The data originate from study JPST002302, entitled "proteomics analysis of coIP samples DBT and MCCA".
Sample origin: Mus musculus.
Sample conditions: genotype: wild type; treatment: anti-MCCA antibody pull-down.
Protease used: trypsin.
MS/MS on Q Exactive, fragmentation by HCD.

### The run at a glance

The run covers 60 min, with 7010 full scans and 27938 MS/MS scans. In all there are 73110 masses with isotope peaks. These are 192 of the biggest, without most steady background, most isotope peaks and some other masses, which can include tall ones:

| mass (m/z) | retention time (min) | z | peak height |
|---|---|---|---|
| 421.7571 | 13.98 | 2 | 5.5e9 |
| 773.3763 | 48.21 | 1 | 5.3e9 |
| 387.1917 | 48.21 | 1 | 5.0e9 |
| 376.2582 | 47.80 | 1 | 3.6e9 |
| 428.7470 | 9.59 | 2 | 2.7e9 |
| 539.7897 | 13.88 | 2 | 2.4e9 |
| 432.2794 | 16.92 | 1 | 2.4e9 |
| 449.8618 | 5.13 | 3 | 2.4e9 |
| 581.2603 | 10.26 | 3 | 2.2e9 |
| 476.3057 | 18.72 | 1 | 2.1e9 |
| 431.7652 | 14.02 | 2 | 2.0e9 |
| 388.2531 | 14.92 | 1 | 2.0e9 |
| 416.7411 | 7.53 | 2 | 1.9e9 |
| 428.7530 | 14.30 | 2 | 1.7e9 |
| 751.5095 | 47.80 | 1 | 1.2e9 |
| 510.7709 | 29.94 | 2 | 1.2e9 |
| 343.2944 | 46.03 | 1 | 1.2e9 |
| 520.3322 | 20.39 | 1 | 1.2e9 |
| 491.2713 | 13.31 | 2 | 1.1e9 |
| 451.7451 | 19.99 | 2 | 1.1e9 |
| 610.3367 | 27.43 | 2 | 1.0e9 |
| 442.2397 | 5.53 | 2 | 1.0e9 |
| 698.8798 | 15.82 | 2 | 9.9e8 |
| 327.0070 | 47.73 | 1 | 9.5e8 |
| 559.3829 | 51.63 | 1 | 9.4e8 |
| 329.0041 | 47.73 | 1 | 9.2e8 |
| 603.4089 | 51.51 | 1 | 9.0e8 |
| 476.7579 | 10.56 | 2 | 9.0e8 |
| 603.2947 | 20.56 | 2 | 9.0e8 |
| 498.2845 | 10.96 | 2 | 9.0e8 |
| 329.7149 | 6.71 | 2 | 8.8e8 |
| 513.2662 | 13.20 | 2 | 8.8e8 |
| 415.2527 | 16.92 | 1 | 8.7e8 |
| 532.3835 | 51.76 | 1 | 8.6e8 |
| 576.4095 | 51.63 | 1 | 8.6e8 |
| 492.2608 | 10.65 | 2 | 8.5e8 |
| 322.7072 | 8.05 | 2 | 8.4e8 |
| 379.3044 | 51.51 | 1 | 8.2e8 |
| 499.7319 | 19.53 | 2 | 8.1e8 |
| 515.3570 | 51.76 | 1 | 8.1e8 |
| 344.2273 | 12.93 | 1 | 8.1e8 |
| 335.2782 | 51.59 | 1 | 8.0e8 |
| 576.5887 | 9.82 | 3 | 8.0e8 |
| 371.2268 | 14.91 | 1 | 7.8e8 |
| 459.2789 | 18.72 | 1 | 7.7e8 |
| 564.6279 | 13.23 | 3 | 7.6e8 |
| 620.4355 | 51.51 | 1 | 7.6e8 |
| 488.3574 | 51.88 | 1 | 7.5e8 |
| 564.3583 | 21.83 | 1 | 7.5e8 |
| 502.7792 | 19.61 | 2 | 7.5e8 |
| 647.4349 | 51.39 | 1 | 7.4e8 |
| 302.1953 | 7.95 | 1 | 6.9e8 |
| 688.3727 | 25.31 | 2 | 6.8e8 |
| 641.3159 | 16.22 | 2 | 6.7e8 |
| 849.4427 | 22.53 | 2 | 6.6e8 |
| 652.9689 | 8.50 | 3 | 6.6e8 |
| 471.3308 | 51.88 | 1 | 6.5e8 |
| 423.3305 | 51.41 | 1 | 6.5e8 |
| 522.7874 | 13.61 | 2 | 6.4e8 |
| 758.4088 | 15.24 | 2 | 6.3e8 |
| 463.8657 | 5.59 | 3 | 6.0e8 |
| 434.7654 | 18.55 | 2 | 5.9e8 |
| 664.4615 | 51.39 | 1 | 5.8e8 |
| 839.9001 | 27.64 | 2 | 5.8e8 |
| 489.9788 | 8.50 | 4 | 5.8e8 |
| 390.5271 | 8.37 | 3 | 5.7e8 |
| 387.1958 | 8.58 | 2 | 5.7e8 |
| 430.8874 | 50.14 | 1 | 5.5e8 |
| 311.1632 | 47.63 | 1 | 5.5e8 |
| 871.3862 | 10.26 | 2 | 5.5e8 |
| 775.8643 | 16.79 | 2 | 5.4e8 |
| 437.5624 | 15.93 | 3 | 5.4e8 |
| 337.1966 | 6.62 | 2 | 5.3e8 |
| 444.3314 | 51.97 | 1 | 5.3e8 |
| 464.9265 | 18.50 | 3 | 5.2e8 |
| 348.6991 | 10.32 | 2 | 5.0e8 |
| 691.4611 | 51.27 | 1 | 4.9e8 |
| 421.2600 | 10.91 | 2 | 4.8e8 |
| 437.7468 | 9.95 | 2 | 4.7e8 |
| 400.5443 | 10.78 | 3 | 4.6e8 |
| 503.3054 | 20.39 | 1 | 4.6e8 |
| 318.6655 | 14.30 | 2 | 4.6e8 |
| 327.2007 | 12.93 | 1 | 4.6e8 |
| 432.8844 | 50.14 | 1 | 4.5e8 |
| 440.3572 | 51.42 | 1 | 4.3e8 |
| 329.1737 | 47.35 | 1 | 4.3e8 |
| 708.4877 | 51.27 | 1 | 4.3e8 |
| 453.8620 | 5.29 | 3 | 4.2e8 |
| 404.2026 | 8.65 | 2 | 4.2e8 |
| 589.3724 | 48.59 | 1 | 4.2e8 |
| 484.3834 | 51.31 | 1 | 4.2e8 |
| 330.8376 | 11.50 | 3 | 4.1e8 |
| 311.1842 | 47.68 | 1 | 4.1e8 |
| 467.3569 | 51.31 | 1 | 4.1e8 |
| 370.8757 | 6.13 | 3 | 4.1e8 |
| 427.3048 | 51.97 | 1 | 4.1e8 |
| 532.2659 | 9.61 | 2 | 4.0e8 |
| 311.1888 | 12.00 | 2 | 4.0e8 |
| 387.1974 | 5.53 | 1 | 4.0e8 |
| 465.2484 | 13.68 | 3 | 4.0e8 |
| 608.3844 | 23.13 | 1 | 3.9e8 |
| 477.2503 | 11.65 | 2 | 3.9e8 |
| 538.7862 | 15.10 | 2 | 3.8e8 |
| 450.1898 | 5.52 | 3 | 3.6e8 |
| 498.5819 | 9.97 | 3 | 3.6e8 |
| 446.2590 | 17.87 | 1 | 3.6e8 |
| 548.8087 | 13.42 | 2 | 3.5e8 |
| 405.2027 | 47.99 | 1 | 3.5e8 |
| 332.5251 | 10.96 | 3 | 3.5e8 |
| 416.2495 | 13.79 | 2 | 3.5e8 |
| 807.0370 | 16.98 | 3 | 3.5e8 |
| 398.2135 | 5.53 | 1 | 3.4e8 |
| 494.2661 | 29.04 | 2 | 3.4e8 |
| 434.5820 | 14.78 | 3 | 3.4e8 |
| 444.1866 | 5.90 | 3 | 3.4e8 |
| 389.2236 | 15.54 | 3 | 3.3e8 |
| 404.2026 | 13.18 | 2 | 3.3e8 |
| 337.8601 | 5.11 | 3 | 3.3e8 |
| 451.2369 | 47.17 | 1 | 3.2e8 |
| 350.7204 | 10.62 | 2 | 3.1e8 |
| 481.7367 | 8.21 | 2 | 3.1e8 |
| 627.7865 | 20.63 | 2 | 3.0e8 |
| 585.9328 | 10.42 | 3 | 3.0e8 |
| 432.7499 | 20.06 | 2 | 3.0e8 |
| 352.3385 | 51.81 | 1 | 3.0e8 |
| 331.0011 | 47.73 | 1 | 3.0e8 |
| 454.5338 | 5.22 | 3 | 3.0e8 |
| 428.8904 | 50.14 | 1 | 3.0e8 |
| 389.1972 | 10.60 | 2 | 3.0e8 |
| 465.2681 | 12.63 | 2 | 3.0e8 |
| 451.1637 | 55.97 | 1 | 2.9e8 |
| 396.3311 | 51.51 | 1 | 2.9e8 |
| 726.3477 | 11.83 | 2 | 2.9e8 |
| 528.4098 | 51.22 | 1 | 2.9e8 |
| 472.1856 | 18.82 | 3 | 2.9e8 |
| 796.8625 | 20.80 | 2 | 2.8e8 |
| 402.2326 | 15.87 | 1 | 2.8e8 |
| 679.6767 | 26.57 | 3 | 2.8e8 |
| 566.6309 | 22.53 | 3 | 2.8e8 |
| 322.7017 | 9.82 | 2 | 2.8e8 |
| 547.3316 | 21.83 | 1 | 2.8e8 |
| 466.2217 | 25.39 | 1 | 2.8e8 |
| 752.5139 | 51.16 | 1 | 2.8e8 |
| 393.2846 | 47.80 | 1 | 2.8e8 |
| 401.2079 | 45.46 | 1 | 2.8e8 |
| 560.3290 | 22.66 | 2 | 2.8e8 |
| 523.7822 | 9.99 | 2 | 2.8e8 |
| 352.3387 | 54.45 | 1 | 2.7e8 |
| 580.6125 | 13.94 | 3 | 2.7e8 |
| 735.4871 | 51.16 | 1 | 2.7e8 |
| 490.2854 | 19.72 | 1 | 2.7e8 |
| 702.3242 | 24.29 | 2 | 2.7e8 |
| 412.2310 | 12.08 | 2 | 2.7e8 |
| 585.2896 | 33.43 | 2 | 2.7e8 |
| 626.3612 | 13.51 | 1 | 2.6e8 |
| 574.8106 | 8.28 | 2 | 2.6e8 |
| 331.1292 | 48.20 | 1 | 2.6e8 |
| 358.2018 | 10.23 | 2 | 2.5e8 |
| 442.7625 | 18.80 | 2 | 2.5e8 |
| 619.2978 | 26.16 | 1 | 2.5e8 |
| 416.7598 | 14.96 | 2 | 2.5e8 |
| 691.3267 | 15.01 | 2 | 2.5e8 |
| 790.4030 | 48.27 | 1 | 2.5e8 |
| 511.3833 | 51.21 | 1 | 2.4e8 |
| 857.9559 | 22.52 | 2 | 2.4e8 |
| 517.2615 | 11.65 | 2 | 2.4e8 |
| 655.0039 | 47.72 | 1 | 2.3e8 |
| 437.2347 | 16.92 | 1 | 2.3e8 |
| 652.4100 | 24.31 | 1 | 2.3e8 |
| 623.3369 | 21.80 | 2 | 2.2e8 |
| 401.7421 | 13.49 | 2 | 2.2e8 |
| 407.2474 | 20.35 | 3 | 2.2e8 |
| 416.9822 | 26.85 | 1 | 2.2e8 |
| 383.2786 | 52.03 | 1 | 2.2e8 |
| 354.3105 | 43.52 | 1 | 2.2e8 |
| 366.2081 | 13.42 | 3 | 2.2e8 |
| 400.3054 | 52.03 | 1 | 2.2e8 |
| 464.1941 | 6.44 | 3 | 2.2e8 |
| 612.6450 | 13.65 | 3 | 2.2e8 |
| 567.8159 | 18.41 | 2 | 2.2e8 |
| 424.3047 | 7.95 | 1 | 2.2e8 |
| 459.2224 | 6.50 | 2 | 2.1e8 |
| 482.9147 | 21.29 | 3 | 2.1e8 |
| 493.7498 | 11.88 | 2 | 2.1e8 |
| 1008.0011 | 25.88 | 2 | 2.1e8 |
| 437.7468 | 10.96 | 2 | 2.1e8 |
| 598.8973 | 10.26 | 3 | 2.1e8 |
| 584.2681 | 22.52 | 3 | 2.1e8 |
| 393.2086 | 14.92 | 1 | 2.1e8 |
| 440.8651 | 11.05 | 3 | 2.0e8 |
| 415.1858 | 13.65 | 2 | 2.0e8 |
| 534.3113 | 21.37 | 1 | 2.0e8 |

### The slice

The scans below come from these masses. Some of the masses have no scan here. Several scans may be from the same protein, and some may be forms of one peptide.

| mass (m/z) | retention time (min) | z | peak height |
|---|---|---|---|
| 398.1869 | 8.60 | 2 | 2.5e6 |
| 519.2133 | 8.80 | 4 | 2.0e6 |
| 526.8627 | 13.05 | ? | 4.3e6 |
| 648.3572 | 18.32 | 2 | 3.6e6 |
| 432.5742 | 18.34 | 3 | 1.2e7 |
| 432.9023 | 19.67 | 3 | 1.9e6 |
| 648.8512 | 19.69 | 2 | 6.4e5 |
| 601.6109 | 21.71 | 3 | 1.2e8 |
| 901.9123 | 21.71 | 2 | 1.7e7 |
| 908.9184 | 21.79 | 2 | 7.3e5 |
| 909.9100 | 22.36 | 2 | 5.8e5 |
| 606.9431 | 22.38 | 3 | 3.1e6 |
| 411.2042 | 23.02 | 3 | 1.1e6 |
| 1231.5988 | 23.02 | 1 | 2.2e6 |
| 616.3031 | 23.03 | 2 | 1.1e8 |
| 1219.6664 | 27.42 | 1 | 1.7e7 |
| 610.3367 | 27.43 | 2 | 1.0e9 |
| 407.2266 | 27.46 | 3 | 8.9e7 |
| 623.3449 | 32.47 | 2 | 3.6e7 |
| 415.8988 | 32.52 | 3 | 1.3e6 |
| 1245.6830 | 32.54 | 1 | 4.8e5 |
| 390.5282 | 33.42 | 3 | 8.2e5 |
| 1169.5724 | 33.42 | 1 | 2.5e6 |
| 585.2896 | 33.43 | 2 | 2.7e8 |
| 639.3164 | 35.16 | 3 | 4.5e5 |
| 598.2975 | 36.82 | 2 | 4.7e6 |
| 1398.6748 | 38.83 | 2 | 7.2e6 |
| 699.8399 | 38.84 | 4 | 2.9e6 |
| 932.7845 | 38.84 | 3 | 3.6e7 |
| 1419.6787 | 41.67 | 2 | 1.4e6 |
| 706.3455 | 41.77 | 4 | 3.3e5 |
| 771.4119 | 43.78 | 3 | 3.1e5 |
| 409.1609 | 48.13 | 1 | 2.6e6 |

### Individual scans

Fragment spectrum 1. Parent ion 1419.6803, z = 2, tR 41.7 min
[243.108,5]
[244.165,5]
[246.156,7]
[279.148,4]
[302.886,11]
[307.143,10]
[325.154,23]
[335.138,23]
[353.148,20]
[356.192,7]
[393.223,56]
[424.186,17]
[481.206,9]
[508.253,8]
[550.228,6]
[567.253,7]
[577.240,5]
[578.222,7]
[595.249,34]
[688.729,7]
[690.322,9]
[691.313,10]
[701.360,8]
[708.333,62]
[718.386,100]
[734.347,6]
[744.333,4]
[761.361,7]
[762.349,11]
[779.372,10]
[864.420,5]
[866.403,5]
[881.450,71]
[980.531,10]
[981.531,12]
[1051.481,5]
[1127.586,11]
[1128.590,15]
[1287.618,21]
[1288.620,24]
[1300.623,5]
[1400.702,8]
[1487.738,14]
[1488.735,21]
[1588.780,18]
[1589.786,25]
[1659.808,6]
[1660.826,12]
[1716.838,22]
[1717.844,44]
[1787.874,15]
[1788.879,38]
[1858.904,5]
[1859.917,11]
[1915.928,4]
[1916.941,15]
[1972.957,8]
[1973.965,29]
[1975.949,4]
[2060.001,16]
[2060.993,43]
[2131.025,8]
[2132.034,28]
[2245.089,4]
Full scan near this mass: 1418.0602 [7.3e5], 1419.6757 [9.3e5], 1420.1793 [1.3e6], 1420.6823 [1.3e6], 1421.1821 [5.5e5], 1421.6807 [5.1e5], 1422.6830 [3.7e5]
Peptide call: (+42.01)-YFAGNLASGGAAGATSLC(+57.02)FVYPLDFAR
Assignment confidence: 0.65
Competing matches: another sequence or form (confidence 0.35)
Explained peaks: y6 at 718.39; y7 at 881.45; b6 at 708.33; y3 at 393.22; y15+i at 1717.84; b5 at 595.25; y13+i at 1589.79; y10+i at 1288.62; a2 at 325.15; b2-H2O at 335.14; y15 at 1716.84; y12+i at 1488.74; y10 at 1287.62; b2 at 353.15; y13 at 1588.78; b3 at 424.19; y20 at 2060.00; y16 at 1787.87; y9+i at 1128.59; y12 at 1487.74; y9 at 1127.59; y17+i at 1859.92; b7-NH3 at 762.35; b6-NH3 at 691.31; b7 at 779.37; b6-H2O at 690.32; b4 at 481.21; y19 at 1972.96; y4 at 508.25; y6-NH3 at 701.36; y11 at 1400.70; y21 at 2131.03; b7-H2O at 761.36; int. AGNL at 356.19; y2 at 246.16; b5-NH3 at 578.22; a5 at 567.25; y14 at 1659.81; b11 at 1051.48; b8 at 866.40; y17 at 1858.90; b5-H2O at 577.24; y7-NH3 at 864.42; int. AGN at 243.11; y18 at 1915.93

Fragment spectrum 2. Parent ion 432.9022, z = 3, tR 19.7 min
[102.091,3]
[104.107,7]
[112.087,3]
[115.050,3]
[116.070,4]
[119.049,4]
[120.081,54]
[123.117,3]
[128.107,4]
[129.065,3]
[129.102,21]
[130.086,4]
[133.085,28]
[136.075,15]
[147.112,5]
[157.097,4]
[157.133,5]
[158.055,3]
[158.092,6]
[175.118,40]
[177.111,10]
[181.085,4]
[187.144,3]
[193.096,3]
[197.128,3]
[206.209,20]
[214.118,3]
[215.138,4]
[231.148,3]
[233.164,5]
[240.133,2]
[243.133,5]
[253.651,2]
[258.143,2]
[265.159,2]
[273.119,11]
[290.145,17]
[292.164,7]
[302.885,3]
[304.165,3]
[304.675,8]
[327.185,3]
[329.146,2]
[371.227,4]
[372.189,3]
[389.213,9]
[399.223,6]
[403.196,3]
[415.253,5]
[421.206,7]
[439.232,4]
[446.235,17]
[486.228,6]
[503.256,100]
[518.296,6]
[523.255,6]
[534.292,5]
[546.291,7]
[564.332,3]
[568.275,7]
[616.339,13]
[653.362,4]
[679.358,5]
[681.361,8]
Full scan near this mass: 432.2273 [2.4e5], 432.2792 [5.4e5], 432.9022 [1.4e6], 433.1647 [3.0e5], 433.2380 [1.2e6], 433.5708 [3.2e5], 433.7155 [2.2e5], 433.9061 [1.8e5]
Peptide call: YKQ(+0.98)IFLGGVDR
Assignment confidence: 0.98
Explained peaks: y5 at 503.26; imm(F) at 120.08; y1 at 175.12; int. GV-CO at 129.10; y2 at 290.15; y4 at 446.24; imm(Y) at 136.08; y6 at 616.34; y2-NH3 at 273.12; y3 at 389.21; b5 at 681.36; b3 at 421.21; b2 at 292.16; int. KQ(+0.98)IF at 518.30; y1-NH3 at 158.09; y5-NH3 at 486.23; b4 at 534.29; int. Q(+0.98)I at 243.13; int. GV at 157.10; int. Q(+0.98)I-CO at 215.14; int. KQ(+0.98)I at 371.23; a5 at 653.36; y3-NH3 at 372.19; imm(R-NH3) at 112.09; int. GGV at 214.12; b3-H2O at 403.20; int. GG at 115.05; int. KQ(+0.98) at 258.14; int. GGVD at 329.15

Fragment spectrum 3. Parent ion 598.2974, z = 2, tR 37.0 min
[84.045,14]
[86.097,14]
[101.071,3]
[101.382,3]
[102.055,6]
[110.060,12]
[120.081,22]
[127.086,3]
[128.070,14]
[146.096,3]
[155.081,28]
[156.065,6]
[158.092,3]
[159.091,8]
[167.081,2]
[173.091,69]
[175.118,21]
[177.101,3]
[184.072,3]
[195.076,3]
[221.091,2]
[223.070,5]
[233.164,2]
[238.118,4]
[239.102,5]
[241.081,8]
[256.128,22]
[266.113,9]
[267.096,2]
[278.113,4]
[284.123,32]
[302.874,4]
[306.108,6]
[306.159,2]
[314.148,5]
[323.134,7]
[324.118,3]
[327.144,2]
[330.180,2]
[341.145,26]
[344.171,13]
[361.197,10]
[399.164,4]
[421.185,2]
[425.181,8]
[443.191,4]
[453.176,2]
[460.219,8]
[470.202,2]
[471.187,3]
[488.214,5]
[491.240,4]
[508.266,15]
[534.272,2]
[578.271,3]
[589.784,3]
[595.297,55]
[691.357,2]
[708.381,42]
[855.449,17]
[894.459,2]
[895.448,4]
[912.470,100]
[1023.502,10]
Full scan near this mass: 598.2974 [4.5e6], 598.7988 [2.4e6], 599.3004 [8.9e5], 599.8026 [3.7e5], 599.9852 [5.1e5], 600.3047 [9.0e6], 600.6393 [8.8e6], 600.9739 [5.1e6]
Peptide call: (+26.02)-EQGFLSFWR
Assignment confidence: 0.90
Explained peaks: y7 at 912.47; y4 at 595.30; y5 at 708.38; b2 at 284.12; b3 at 341.15; a2 at 256.13; imm(F) at 120.08; y1 at 175.12; y6 at 855.45; y3 at 508.27; imm(L/I) at 86.10; imm(E-H2O) at 84.05; a1 at 128.07; y2-NH3 at 344.17; y2 at 361.20; y8-NH3 at 1023.50; b2-H2O at 266.11; a4 at 460.22; imm(W) at 159.09; b3-H2O at 323.13; imm(E) at 102.06; b1 at 156.07; b4 at 488.21; y3-NH3 at 491.24; y7-NH3 at 895.45; b3-NH3 at 324.12; precursor-NH3^2 at 589.78; y1-NH3 at 158.09; y4-NH3 at 578.27; imm(Q) at 101.07; b4-NH3 at 471.19; int. SFW at 421.19; y7-H2O at 894.46; b4-H2O at 470.20; b2-NH3 at 267.10; y5-NH3 at 691.36; int. LSFW at 534.27

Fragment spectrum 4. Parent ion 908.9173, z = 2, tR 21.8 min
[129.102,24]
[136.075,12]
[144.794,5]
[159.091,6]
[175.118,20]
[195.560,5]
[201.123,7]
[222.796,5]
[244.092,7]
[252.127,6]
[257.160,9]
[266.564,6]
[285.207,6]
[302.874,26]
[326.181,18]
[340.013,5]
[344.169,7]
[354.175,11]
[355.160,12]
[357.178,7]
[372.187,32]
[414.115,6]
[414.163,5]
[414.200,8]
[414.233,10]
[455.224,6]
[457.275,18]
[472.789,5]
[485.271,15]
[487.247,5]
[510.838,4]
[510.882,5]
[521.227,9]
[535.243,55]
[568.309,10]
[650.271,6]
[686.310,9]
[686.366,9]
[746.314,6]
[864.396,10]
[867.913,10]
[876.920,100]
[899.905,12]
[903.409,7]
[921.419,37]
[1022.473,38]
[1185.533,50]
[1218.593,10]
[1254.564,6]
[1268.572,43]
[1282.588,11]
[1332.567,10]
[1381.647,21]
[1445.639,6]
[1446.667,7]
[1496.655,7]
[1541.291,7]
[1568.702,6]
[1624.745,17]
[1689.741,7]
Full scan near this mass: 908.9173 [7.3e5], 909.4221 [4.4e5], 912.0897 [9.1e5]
Peptide call: KGADIM(+15.99)YTGTLDC(+71.04)WR
Assignment confidence: 0.75
Competing matches: another sequence or form (confidence 0.25)
Explained peaks: precursor-CH4SO^2 at 876.92; y3 at 535.24; y9 at 1185.53; y10-CH4SO at 1268.57; y8 at 1022.47; y7 at 921.42; b4 at 372.19; y11-CH4SO at 1381.65; y1 at 175.12; a5 at 457.28; y14-CH4SO at 1624.75; b5 at 485.27; imm(Y) at 136.08; precursor-H2O^2 at 899.91; b4-NH3 at 355.16; b4-H2O at 354.18; b12 at 1282.59; b6-CH4SO at 568.31; y6 at 864.40; y10 at 1332.57; b12-CH4SO at 1218.59; b3 at 257.16; y2-NH3 at 344.17; int. GAD at 244.09; y7-H2O at 903.41; int. GADI at 357.18; y4 at 650.27; y11 at 1445.64; imm(W) at 159.09

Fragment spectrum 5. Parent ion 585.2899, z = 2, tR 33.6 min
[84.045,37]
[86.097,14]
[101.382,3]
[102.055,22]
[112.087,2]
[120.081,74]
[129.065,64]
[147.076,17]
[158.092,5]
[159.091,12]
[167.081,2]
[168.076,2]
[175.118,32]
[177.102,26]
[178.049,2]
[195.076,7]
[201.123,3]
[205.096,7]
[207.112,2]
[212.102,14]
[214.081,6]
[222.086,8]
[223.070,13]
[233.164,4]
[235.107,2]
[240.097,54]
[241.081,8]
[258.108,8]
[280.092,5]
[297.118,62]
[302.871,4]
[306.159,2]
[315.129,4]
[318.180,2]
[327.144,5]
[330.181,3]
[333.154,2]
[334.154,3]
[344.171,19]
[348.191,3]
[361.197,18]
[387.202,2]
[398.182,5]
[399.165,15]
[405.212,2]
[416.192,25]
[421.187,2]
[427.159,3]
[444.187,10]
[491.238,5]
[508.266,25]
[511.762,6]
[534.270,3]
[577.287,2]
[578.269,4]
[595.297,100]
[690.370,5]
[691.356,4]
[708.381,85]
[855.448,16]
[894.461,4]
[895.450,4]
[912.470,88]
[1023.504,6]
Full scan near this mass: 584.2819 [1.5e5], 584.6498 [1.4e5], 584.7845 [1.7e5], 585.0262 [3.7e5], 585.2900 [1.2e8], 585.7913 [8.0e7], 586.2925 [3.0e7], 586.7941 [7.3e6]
Against scan 3, this peptide measures about 26.02 Da lighter. Recurring here: that scan's y1, y2, y3, y4, y5, y6 and y7. Moved by the same mass: scan 3's b2 to 258.11, b3 to 315.13.
Peptide call: EQGFLSFWR
Assignment confidence: 0.99
Explained peaks: y4 at 595.30; y7 at 912.47; y5 at 708.38; imm(F) at 120.08; b3-H2O at 297.12; b2-H2O at 240.10; imm(E-H2O) at 84.05; y1 at 175.12; int. GF-CO at 177.10; y3 at 508.27; a1 at 102.06; y2-NH3 at 344.17; y2 at 361.20; y6 at 855.45; imm(L/I) at 86.10; imm(W) at 159.09; b4-H2O at 444.19; b2-NH3 at 241.08; b2 at 258.11; int. GF at 205.10; y8-NH3 at 1023.50; y8-H2O^2 at 511.76; y3-NH3 at 491.24; y1-NH3 at 158.09; y5-H2O at 690.37; b3 at 315.13; y5-NH3 at 691.36; y4-NH3 at 578.27; y7-NH3 at 895.45; y7-H2O at 894.46; int. LS at 201.12; int. FW at 334.15; int. LSFW at 534.27; int. FLS-H2O at 330.18; int. FLS at 348.19; y4-H2O at 577.29; int. GFL at 318.18; int. SF-CO at 207.11; int. QGF at 333.15; int. GFLS at 405.21; int. SFW at 421.19; imm(R-NH3) at 112.09; int. FW-CO at 306.16; int. SF at 235.11

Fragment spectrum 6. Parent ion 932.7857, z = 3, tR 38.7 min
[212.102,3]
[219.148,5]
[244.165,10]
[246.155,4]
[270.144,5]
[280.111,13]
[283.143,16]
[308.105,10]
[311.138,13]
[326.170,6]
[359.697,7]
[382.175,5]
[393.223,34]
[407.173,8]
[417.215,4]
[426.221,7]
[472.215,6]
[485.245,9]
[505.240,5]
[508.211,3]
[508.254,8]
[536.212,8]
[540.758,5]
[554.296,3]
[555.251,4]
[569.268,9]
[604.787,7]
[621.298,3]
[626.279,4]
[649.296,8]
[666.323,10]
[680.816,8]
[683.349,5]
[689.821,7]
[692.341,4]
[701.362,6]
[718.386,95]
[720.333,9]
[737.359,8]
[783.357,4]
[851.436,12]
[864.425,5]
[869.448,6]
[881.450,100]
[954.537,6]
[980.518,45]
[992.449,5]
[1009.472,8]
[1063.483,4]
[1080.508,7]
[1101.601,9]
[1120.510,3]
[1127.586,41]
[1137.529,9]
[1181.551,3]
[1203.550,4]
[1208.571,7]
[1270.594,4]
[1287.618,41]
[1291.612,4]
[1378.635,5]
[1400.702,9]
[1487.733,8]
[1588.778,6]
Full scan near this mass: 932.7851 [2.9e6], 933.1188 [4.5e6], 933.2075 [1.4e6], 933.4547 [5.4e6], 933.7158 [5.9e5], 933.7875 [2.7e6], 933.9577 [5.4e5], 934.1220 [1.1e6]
Peptide call: YFAGNLASGGAAGATSLC(+57.02)FVYPLDFAR
Assignment confidence: 0.99
Explained peaks: y7 at 881.45; y6 at 718.39; y8 at 980.52; y9 at 1127.59; y10 at 1287.62; y3 at 393.22; a2 at 283.14; int. C(+57.02)F-CO at 280.11; b2 at 311.14; int. C(+57.02)F at 308.11; b6 at 666.32; b7-NH3 at 720.33; y11 at 1400.70; b13 at 1137.53; y4 at 508.25; b11 at 1009.47; int. C(+57.02)FV at 407.17; b7 at 737.36; b6-NH3 at 649.30; y12 at 1487.73; b5-NH3 at 536.21; b12 at 1080.51; y6^2 at 359.70; b14 at 1208.57; int. PLD at 326.17; y13 at 1588.78; y6-NH3 at 701.36; b16-H2O at 1378.64; b11-NH3 at 992.45; y7-NH3 at 864.43; b3 at 382.18; y11-NH3^2 at 692.34; b15-H2O at 1291.61; y2 at 246.16; b12-NH3 at 1063.48; y10-NH3 at 1270.59; b13-NH3 at 1120.51

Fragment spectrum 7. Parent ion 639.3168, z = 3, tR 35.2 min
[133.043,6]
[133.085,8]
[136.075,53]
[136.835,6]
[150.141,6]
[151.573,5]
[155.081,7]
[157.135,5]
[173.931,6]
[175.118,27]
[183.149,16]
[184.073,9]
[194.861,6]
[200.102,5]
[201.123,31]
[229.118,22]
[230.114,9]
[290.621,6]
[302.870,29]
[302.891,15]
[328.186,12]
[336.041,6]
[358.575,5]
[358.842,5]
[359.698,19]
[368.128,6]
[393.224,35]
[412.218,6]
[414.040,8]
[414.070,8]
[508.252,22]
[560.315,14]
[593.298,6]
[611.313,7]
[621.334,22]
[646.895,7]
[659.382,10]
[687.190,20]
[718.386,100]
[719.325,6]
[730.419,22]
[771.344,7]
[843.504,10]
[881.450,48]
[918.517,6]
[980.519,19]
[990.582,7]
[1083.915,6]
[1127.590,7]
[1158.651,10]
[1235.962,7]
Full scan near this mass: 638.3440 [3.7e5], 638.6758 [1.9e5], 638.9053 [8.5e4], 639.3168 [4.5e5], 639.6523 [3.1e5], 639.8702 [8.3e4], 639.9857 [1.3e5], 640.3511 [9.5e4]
Against scan 6, this peptide measures about 880.41 Da lighter. Recurring here: scan 6's y3, y4, y6, y6^2, y7, y8 and y9. Moved by the same mass: that scan's b12 to 200.10 (b3 here).
Peptide call: GAAGATSLC(+57.02)FVYPLDFAR
Assignment confidence: 0.99
Explained peaks: y6 at 718.39; imm(Y) at 136.08; y7 at 881.45; y3 at 393.22; int. SL at 201.12; y1 at 175.12; int. LD at 229.12; y5 at 621.33; y4 at 508.25; y6^2 at 359.70; y8 at 980.52; int. GAT at 230.11; b8-H2O at 611.31; y9 at 1127.59; b9-H2O at 771.34; imm(C(cam)) at 133.04; b3 at 200.10

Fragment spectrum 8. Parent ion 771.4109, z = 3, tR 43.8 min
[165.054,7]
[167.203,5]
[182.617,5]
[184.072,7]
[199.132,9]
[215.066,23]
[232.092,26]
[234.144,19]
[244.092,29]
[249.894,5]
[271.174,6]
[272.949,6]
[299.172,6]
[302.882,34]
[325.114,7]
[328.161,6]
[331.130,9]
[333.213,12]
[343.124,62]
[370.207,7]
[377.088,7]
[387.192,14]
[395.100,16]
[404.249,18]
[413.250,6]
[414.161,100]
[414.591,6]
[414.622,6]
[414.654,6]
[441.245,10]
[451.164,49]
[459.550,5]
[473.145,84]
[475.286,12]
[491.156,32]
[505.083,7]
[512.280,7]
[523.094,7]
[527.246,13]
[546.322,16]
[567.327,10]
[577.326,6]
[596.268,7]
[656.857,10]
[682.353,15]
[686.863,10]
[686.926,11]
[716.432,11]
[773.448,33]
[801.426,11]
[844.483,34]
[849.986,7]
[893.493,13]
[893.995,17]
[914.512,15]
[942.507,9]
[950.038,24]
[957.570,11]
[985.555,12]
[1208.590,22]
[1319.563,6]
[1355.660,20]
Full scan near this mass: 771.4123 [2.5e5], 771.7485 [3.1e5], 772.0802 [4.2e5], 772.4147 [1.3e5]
Peptide call: MGDQALSFLKDFLAGGIAAAVSK via the M+2 peak
Assignment confidence: 0.90
Explained peaks: y10 at 844.48; y9 at 773.45; y2 at 234.14; y4 at 404.25; y6 at 546.32; y5 at 475.29; y3 at 333.21; y8 at 716.43; y11 at 957.57

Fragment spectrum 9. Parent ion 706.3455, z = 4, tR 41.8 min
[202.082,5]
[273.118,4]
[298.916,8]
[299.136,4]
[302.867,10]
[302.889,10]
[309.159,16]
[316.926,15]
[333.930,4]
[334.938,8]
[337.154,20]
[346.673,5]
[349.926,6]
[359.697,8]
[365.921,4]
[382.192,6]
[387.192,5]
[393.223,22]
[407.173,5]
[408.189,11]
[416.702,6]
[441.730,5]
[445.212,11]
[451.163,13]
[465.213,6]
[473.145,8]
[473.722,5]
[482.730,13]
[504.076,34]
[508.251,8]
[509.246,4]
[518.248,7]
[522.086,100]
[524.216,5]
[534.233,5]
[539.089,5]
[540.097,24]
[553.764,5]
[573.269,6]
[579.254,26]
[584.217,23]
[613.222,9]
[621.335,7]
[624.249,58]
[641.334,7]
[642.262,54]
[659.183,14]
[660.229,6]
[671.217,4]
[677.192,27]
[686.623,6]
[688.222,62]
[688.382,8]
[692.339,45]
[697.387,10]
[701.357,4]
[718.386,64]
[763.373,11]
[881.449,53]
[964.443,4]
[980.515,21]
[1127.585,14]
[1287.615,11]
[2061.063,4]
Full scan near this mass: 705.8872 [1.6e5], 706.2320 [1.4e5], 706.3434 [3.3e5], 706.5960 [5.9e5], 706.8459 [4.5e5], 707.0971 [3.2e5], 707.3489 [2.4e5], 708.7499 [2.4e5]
Against scan 6, the neutral mass is about 26.02 Da heavier. Recurring here: that scan's y3, y4, y6, y6^2, y7, y8, y9 and y10. Shifted by that mass: scan 6's b2 to 337.15, b3 to 408.19, b6 to 692.34, b7 to 763.37.
Peptide call: (+26.02)-YFAGNLASGGAAGATSLC(+57.02)FVYPLDFAR
Assignment confidence: 0.85
Competing matches: another sequence or form (confidence 0.15)
Explained peaks: y6 at 718.39; y7 at 881.45; b6 at 692.34; b5 at 579.25; y3 at 393.22; y8 at 980.52; b2 at 337.15; a2 at 309.16; y9 at 1127.59; b3 at 408.19; b7 at 763.37; y10 at 1287.62; y6^2 at 359.70; y4 at 508.25; y5 at 621.34; b4 at 465.21; int. C(+57.02)FV at 407.17; int. SGG at 202.08; b10 at 964.44; int. ASGG at 273.12; y6-NH3 at 701.36

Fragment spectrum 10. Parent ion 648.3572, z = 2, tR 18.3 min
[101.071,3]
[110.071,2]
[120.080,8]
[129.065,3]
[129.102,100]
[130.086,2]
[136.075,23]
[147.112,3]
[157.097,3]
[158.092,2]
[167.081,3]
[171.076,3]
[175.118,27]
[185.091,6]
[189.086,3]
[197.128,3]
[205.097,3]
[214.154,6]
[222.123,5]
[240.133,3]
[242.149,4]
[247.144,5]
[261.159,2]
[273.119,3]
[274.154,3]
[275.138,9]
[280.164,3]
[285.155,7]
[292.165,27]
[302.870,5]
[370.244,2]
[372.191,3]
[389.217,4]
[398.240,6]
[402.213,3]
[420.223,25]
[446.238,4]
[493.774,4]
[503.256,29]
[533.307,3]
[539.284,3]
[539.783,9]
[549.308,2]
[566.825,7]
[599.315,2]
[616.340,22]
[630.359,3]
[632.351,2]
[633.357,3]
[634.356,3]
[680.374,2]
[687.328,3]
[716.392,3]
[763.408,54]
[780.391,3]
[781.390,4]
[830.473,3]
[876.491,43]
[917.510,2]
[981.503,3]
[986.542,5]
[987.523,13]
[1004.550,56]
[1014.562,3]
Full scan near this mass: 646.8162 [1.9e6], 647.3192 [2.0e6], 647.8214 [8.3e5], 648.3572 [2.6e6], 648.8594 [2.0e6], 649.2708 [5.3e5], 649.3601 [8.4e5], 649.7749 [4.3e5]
Against scan 2, the neutral mass is about 0.98 Da lighter. Recurring here: that scan's b2, y1, y3, y4, y5 and y6. Moved by the same mass: that scan's b3 to 420.22, b4 to 533.31, b5 to 680.37.
Peptide call: YKQIFLGGVDR
Assignment confidence: 0.99
Explained peaks: int. GV-CO at 129.10; y9 at 1004.55; y7 at 763.41; y8 at 876.49; y5 at 503.26; y1 at 175.12; b2 at 292.17; b3 at 420.22; imm(Y) at 136.08; y6 at 616.34; y9-NH3 at 987.52; b2-NH3 at 275.14; imm(F) at 120.08; y10^2 at 566.83; int. QI-CO at 214.15; y9-H2O at 986.54; y4 at 446.24; y3 at 389.22; y9-H2O^2 at 493.77; int. QI at 242.15; b4 at 533.31; b2-H2O at 274.15; y3-NH3 at 372.19; b3-H2O at 402.21; imm(Q) at 101.07; int. GV at 157.10; y2-NH3 at 273.12; int. KQI at 370.24; int. IF at 261.16; y1-NH3 at 158.09; b5 at 680.37; y6-NH3 at 599.32

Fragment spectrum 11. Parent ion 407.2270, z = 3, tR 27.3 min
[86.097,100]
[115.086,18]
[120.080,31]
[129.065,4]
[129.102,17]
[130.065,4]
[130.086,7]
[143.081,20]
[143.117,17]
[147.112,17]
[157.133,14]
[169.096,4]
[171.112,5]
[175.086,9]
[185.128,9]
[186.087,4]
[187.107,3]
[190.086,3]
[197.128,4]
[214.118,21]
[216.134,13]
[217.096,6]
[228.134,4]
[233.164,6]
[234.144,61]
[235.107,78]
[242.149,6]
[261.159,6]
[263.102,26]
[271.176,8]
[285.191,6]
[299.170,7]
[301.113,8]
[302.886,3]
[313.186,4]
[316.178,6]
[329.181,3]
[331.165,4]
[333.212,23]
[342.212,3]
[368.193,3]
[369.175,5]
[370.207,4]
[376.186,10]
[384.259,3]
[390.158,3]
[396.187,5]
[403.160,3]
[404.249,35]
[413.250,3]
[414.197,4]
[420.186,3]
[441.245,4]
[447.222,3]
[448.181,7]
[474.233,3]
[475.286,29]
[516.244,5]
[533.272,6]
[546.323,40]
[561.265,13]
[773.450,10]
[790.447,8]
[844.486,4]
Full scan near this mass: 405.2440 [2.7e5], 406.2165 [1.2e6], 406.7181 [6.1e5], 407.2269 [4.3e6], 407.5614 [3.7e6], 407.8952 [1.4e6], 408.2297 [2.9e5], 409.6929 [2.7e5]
Peptide call: DFLAGGIAAAVSK
Assignment confidence: 0.99
Explained peaks: imm(L/I) at 86.10; a2 at 235.11; y2 at 234.14; y6 at 546.32; y4 at 404.25; imm(F) at 120.08; y5 at 475.29; b2 at 263.10; y3 at 333.21; int. AAA at 214.12; int. AA at 143.08; int. AA-CO at 115.09; y1-H2O at 129.10; y1 at 147.11; int. GI-CO at 143.12; int. LA-CO at 157.13; b6 at 561.27; y2-H2O at 216.13; y9 at 773.45; b3 at 376.19; int. LA at 185.13; y1-NH3 at 130.09; int. LAGG at 299.17; a6 at 533.27; int. FL at 261.16; int. LAG at 242.15; int. FL-CO at 233.16; int. GI at 171.11; int. GIAA at 313.19; int. AG at 129.07; int. AGG at 186.09; int. VS-H2O at 169.10; y10 at 844.49; int. GGI at 228.13; int. VS at 187.11; b4 at 447.22; int. AAVS at 329.18

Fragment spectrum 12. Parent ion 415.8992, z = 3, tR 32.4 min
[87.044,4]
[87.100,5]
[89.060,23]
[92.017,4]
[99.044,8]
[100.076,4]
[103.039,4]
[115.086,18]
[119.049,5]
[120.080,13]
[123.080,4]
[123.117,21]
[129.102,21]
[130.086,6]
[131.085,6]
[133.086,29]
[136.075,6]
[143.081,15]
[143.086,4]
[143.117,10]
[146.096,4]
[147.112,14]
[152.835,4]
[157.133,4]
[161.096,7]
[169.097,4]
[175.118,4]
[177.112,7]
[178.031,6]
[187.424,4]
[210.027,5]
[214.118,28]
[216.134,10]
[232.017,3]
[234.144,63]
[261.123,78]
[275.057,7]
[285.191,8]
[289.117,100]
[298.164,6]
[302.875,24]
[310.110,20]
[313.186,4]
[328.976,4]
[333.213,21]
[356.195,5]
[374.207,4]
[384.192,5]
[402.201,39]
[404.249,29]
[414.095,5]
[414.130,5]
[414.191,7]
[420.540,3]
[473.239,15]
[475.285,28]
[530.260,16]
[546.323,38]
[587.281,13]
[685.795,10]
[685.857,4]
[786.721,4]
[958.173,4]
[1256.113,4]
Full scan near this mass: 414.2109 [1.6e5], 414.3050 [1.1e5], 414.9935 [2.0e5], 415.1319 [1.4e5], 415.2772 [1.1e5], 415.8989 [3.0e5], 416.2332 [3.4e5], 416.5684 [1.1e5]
Compared with scan 11, this peptide measures about 26.02 Da heavier. The peaks in common include scan 11's y1, y2, y3, y4, y5 and y6. Shifted by that mass: scan 11's b2 to 289.12, b3 to 402.20, b4 to 473.24, b6 to 587.28.
Peptide call: (+26.02)-DFLAGGIAAAVSK
Assignment confidence: 0.90
Explained peaks: b2 at 289.12; a2 at 261.12; y2 at 234.14; b3 at 402.20; y6 at 546.32; y4 at 404.25; y5 at 475.29; int. AAA at 214.12; y1-H2O at 129.10; y3 at 333.21; int. AA-CO at 115.09; b5 at 530.26; b4 at 473.24; int. AA at 143.08; y1 at 147.11; b6 at 587.28; imm(F) at 120.08; y2-H2O at 216.13; y1-NH3 at 130.09; b3-H2O at 384.19; int. GIAA at 313.19; a3 at 374.21

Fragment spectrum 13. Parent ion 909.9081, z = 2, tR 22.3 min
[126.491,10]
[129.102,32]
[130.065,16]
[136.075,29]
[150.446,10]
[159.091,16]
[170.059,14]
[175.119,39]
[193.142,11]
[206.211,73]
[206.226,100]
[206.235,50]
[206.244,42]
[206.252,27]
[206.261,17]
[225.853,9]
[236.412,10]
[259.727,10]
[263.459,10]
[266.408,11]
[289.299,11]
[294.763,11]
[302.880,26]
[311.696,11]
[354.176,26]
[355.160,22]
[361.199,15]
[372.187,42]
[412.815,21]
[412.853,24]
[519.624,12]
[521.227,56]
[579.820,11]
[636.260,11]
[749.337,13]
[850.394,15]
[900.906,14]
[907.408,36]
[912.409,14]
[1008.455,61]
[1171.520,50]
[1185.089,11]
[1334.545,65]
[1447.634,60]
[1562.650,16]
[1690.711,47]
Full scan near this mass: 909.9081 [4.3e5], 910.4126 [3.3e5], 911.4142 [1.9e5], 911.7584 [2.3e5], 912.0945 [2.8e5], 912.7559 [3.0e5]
Peptide call: KGADIM(+31.99)YTGTLDC(+57.02)WR
Assignment confidence: 0.90
Explained peaks: y10 at 1334.55; y8 at 1008.46; y11 at 1447.63; y3 at 521.23; y9 at 1171.52; y14 at 1690.71; b4 at 372.19; y1 at 175.12; y7 at 907.41; imm(Y) at 136.08; b4-H2O at 354.18; b4-NH3 at 355.16; imm(W) at 159.09; y12 at 1562.65; y6 at 850.39; y2 at 361.20; precursor-H2O^2 at 900.91; b8 at 912.41; y5 at 749.34; y4 at 636.26

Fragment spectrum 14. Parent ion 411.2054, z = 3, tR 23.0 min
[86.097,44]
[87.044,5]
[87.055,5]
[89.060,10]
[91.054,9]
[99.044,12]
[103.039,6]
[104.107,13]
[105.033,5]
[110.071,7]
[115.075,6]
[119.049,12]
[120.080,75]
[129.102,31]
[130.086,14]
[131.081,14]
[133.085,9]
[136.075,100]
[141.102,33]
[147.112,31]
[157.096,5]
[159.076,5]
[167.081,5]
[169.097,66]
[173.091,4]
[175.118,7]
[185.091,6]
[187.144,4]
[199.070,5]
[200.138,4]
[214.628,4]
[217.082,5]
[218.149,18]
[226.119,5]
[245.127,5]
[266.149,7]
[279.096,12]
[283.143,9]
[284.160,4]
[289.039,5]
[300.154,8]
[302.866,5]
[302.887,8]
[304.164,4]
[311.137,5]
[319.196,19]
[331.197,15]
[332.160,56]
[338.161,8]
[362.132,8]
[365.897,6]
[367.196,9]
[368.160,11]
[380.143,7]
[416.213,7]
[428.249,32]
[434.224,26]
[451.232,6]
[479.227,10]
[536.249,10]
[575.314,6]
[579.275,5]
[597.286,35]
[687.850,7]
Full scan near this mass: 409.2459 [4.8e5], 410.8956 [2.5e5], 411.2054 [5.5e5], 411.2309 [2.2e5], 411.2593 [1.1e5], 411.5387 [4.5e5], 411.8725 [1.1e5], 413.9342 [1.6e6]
Peptide call: (+26.02)-AAYFGVYDTAK
Assignment confidence: 0.90
Explained peaks: imm(Y) at 136.08; imm(F) at 120.08; b2 at 169.10; b3 at 332.16; y5 at 597.29; a2 at 141.10; y1-H2O at 129.10; y1 at 147.11; y4 at 434.22; y3 at 319.20; y2 at 218.15; y1-NH3 at 130.09; int. YD at 279.10; int. YFG at 368.16; b5 at 536.25; b4 at 479.23; int. YF-CO at 283.14; int. YDT-H2O at 362.13; int. YDT at 380.14; y4-H2O at 416.21; a4 at 451.23; int. DT-H2O at 199.07; y5-H2O at 579.28; int. GV at 157.10; int. YF at 311.14; int. DT at 217.08; a3 at 304.16; int. TA at 173.09; y2-H2O at 200.14

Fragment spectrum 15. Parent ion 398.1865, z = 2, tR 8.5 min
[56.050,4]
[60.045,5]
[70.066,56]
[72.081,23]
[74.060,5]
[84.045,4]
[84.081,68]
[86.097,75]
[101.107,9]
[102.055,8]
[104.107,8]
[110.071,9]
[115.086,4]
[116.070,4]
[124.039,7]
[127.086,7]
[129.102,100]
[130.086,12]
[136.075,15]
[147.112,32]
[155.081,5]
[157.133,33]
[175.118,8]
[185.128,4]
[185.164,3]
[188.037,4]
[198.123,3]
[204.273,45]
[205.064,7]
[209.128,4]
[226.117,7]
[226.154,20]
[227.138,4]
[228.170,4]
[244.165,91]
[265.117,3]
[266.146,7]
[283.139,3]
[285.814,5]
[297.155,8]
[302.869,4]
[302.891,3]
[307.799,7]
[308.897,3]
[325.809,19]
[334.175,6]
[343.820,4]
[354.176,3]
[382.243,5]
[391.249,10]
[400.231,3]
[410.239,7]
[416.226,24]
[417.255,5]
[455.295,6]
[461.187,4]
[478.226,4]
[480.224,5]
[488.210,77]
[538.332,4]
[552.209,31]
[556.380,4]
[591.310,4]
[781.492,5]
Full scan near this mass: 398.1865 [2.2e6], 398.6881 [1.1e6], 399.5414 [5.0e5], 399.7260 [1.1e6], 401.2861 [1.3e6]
Peptide call: GM(+15.99)LPDPK, carrying a sodium ion in place of a proton (+21.982 Da) at an undetermined site
Assignment confidence: 0.90
Explained peaks: y1-H2O at 129.10; y2 at 244.17; b5-CH4SO at 488.21; imm(L/I) at 86.10; imm(K-NH3) at 84.08; imm(P) at 70.07; y1 at 147.11; b5 at 552.21; y2-H2O at 226.15; y1-NH3 at 130.09; imm(K) at 101.11; b2 at 205.06; y5 at 591.31; y4 at 478.23; y2-NH3 at 227.14

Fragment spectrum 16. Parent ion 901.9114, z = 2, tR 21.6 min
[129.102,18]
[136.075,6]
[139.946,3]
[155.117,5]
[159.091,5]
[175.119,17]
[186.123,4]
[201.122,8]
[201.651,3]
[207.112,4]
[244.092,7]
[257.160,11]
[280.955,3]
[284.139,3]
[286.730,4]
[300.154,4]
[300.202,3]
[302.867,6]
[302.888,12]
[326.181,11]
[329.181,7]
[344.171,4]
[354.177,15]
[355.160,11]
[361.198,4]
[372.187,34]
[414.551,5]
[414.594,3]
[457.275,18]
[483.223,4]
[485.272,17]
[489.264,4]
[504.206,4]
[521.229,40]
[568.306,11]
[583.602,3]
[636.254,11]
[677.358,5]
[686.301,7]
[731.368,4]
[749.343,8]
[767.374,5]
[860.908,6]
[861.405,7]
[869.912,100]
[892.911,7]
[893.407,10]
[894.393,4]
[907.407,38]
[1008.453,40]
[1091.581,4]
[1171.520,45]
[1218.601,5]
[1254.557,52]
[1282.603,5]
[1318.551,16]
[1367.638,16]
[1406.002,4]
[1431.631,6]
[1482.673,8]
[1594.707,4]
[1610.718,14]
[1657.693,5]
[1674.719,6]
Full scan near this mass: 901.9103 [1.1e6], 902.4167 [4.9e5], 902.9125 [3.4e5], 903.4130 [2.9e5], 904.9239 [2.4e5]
Against scan 13, the neutral mass is about 15.99 Da lighter. Shared peaks include that scan's y1, y2, y3, y4, y5, y7, y8 and y9. Moved by the same mass: that scan's y10 to 1318.55, y11 to 1431.63, y14 to 1674.72.
Peptide call: KGADIM(+15.99)YTGTLDC(+57.02)WR
Assignment confidence: 0.99
Explained peaks: precursor-CH4SO^2 at 869.91; y10-CH4SO at 1254.56; y9 at 1171.52; y3 at 521.23; y8 at 1008.45; y7 at 907.41; b4 at 372.19; a5 at 457.28; y1 at 175.12; b5 at 485.27; y11-CH4SO at 1367.64; y10 at 1318.55; b4-H2O at 354.18; y14-CH4SO at 1610.72; b3 at 257.16; b6-CH4SO at 568.31; y4 at 636.25; b4-NH3 at 355.16; precursor-NH3^2 at 893.41; y12-CH4SO at 1482.67; y5 at 749.34; int. GAD at 244.09; precursor-H2O^2 at 892.91; y11 at 1431.63; y14 at 1674.72; imm(Y) at 136.08; b12-CH4SO at 1218.60; b12 at 1282.60; y14-NH3 at 1657.69; imm(W) at 159.09; int. ADI at 300.15; y2 at 361.20; b2 at 186.12; y2-NH3 at 344.17; y3-NH3 at 504.21; b7-CH4SO at 731.37

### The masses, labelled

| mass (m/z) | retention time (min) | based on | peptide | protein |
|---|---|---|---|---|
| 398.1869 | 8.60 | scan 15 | GM(+15.99)LPDPK with a sodium ion in place of a proton (+21.982 Da) (unlocalised) | Slc25a4 (or a close relative) |
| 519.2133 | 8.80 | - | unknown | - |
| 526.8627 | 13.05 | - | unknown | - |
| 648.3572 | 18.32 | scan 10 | YKQIFLGGVDR | Slc25a4 |
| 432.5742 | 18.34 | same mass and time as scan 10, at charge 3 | YKQIFLGGVDR | Slc25a4 |
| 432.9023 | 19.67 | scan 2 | YKQ(+0.98)IFLGGVDR | Slc25a4 |
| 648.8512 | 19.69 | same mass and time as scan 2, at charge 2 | YKQ(+0.98)IFLGGVDR | Slc25a4 |
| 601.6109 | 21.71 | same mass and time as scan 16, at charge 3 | KGADIM(+15.99)YTGTLDC(+57.02)WR | Slc25a4 |
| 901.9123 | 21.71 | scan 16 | KGADIM(+15.99)YTGTLDC(+57.02)WR | Slc25a4 |
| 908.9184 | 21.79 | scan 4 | KGADIM(+15.99)YTGTLDC(+71.04)WR (uncertain) | Slc25a4, if the peptide is right |
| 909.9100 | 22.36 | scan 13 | KGADIM(+31.99)YTGTLDC(+57.02)WR | Slc25a4 |
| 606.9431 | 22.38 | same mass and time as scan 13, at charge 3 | KGADIM(+31.99)YTGTLDC(+57.02)WR | Slc25a4 |
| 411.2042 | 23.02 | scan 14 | (+26.02)-AAYFGVYDTAK | Slc25a4 |
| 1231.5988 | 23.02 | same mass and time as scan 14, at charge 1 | (+26.02)-AAYFGVYDTAK | Slc25a4 |
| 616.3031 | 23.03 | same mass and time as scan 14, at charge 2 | (+26.02)-AAYFGVYDTAK | Slc25a4 |
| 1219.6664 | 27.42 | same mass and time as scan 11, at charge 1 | DFLAGGIAAAVSK | Slc25a4 |
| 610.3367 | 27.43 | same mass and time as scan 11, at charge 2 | DFLAGGIAAAVSK | Slc25a4 |
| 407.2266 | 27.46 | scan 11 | DFLAGGIAAAVSK | Slc25a4 |
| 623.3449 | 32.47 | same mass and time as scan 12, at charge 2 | (+26.02)-DFLAGGIAAAVSK | Slc25a4 |
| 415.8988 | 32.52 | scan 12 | (+26.02)-DFLAGGIAAAVSK | Slc25a4 |
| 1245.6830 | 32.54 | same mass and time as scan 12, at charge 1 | (+26.02)-DFLAGGIAAAVSK | Slc25a4 |
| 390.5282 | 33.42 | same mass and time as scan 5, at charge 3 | EQGFLSFWR | Slc25a4 |
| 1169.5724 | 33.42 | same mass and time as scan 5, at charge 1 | EQGFLSFWR | Slc25a4 |
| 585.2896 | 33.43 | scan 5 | EQGFLSFWR | Slc25a4 |
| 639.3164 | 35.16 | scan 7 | GAAGATSLC(+57.02)FVYPLDFAR | Slc25a4 (or a close relative) |
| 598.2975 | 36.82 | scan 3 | (+26.02)-EQGFLSFWR | Slc25a4 |
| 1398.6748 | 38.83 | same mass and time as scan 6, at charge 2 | YFAGNLASGGAAGATSLC(+57.02)FVYPLDFAR | Slc25a4 (or a close relative) |
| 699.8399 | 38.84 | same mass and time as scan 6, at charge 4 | YFAGNLASGGAAGATSLC(+57.02)FVYPLDFAR | Slc25a4 (or a close relative) |
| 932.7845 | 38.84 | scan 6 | YFAGNLASGGAAGATSLC(+57.02)FVYPLDFAR | Slc25a4 (or a close relative) |
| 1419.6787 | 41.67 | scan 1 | (+42.01)-YFAGNLASGGAAGATSLC(+57.02)FVYPLDFAR (uncertain) | Slc25a4 (or a close relative), if the peptide is right |
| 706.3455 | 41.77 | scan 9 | (+26.02)-YFAGNLASGGAAGATSLC(+57.02)FVYPLDFAR | Slc25a4 (or a close relative) |
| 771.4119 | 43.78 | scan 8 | MGDQALSFLKDFLAGGIAAAVSK via the M+2 peak | Slc25a4 |
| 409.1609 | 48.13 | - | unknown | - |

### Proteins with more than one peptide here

- Scans 2, 3, 5, 6, 7, 8, 9, 10, 11, 12, 13, 14, 15 and 16: 9 peptides of ADP/ATP translocase 1 (Slc25a4, P48962). These scans cover residues 1-23, 64-72, 95-105, 112-138, 189-206 and 245-259 of its 298 residues. 3 of the peptides could also come from a close relative. Scans 1 and 4 may belong here too.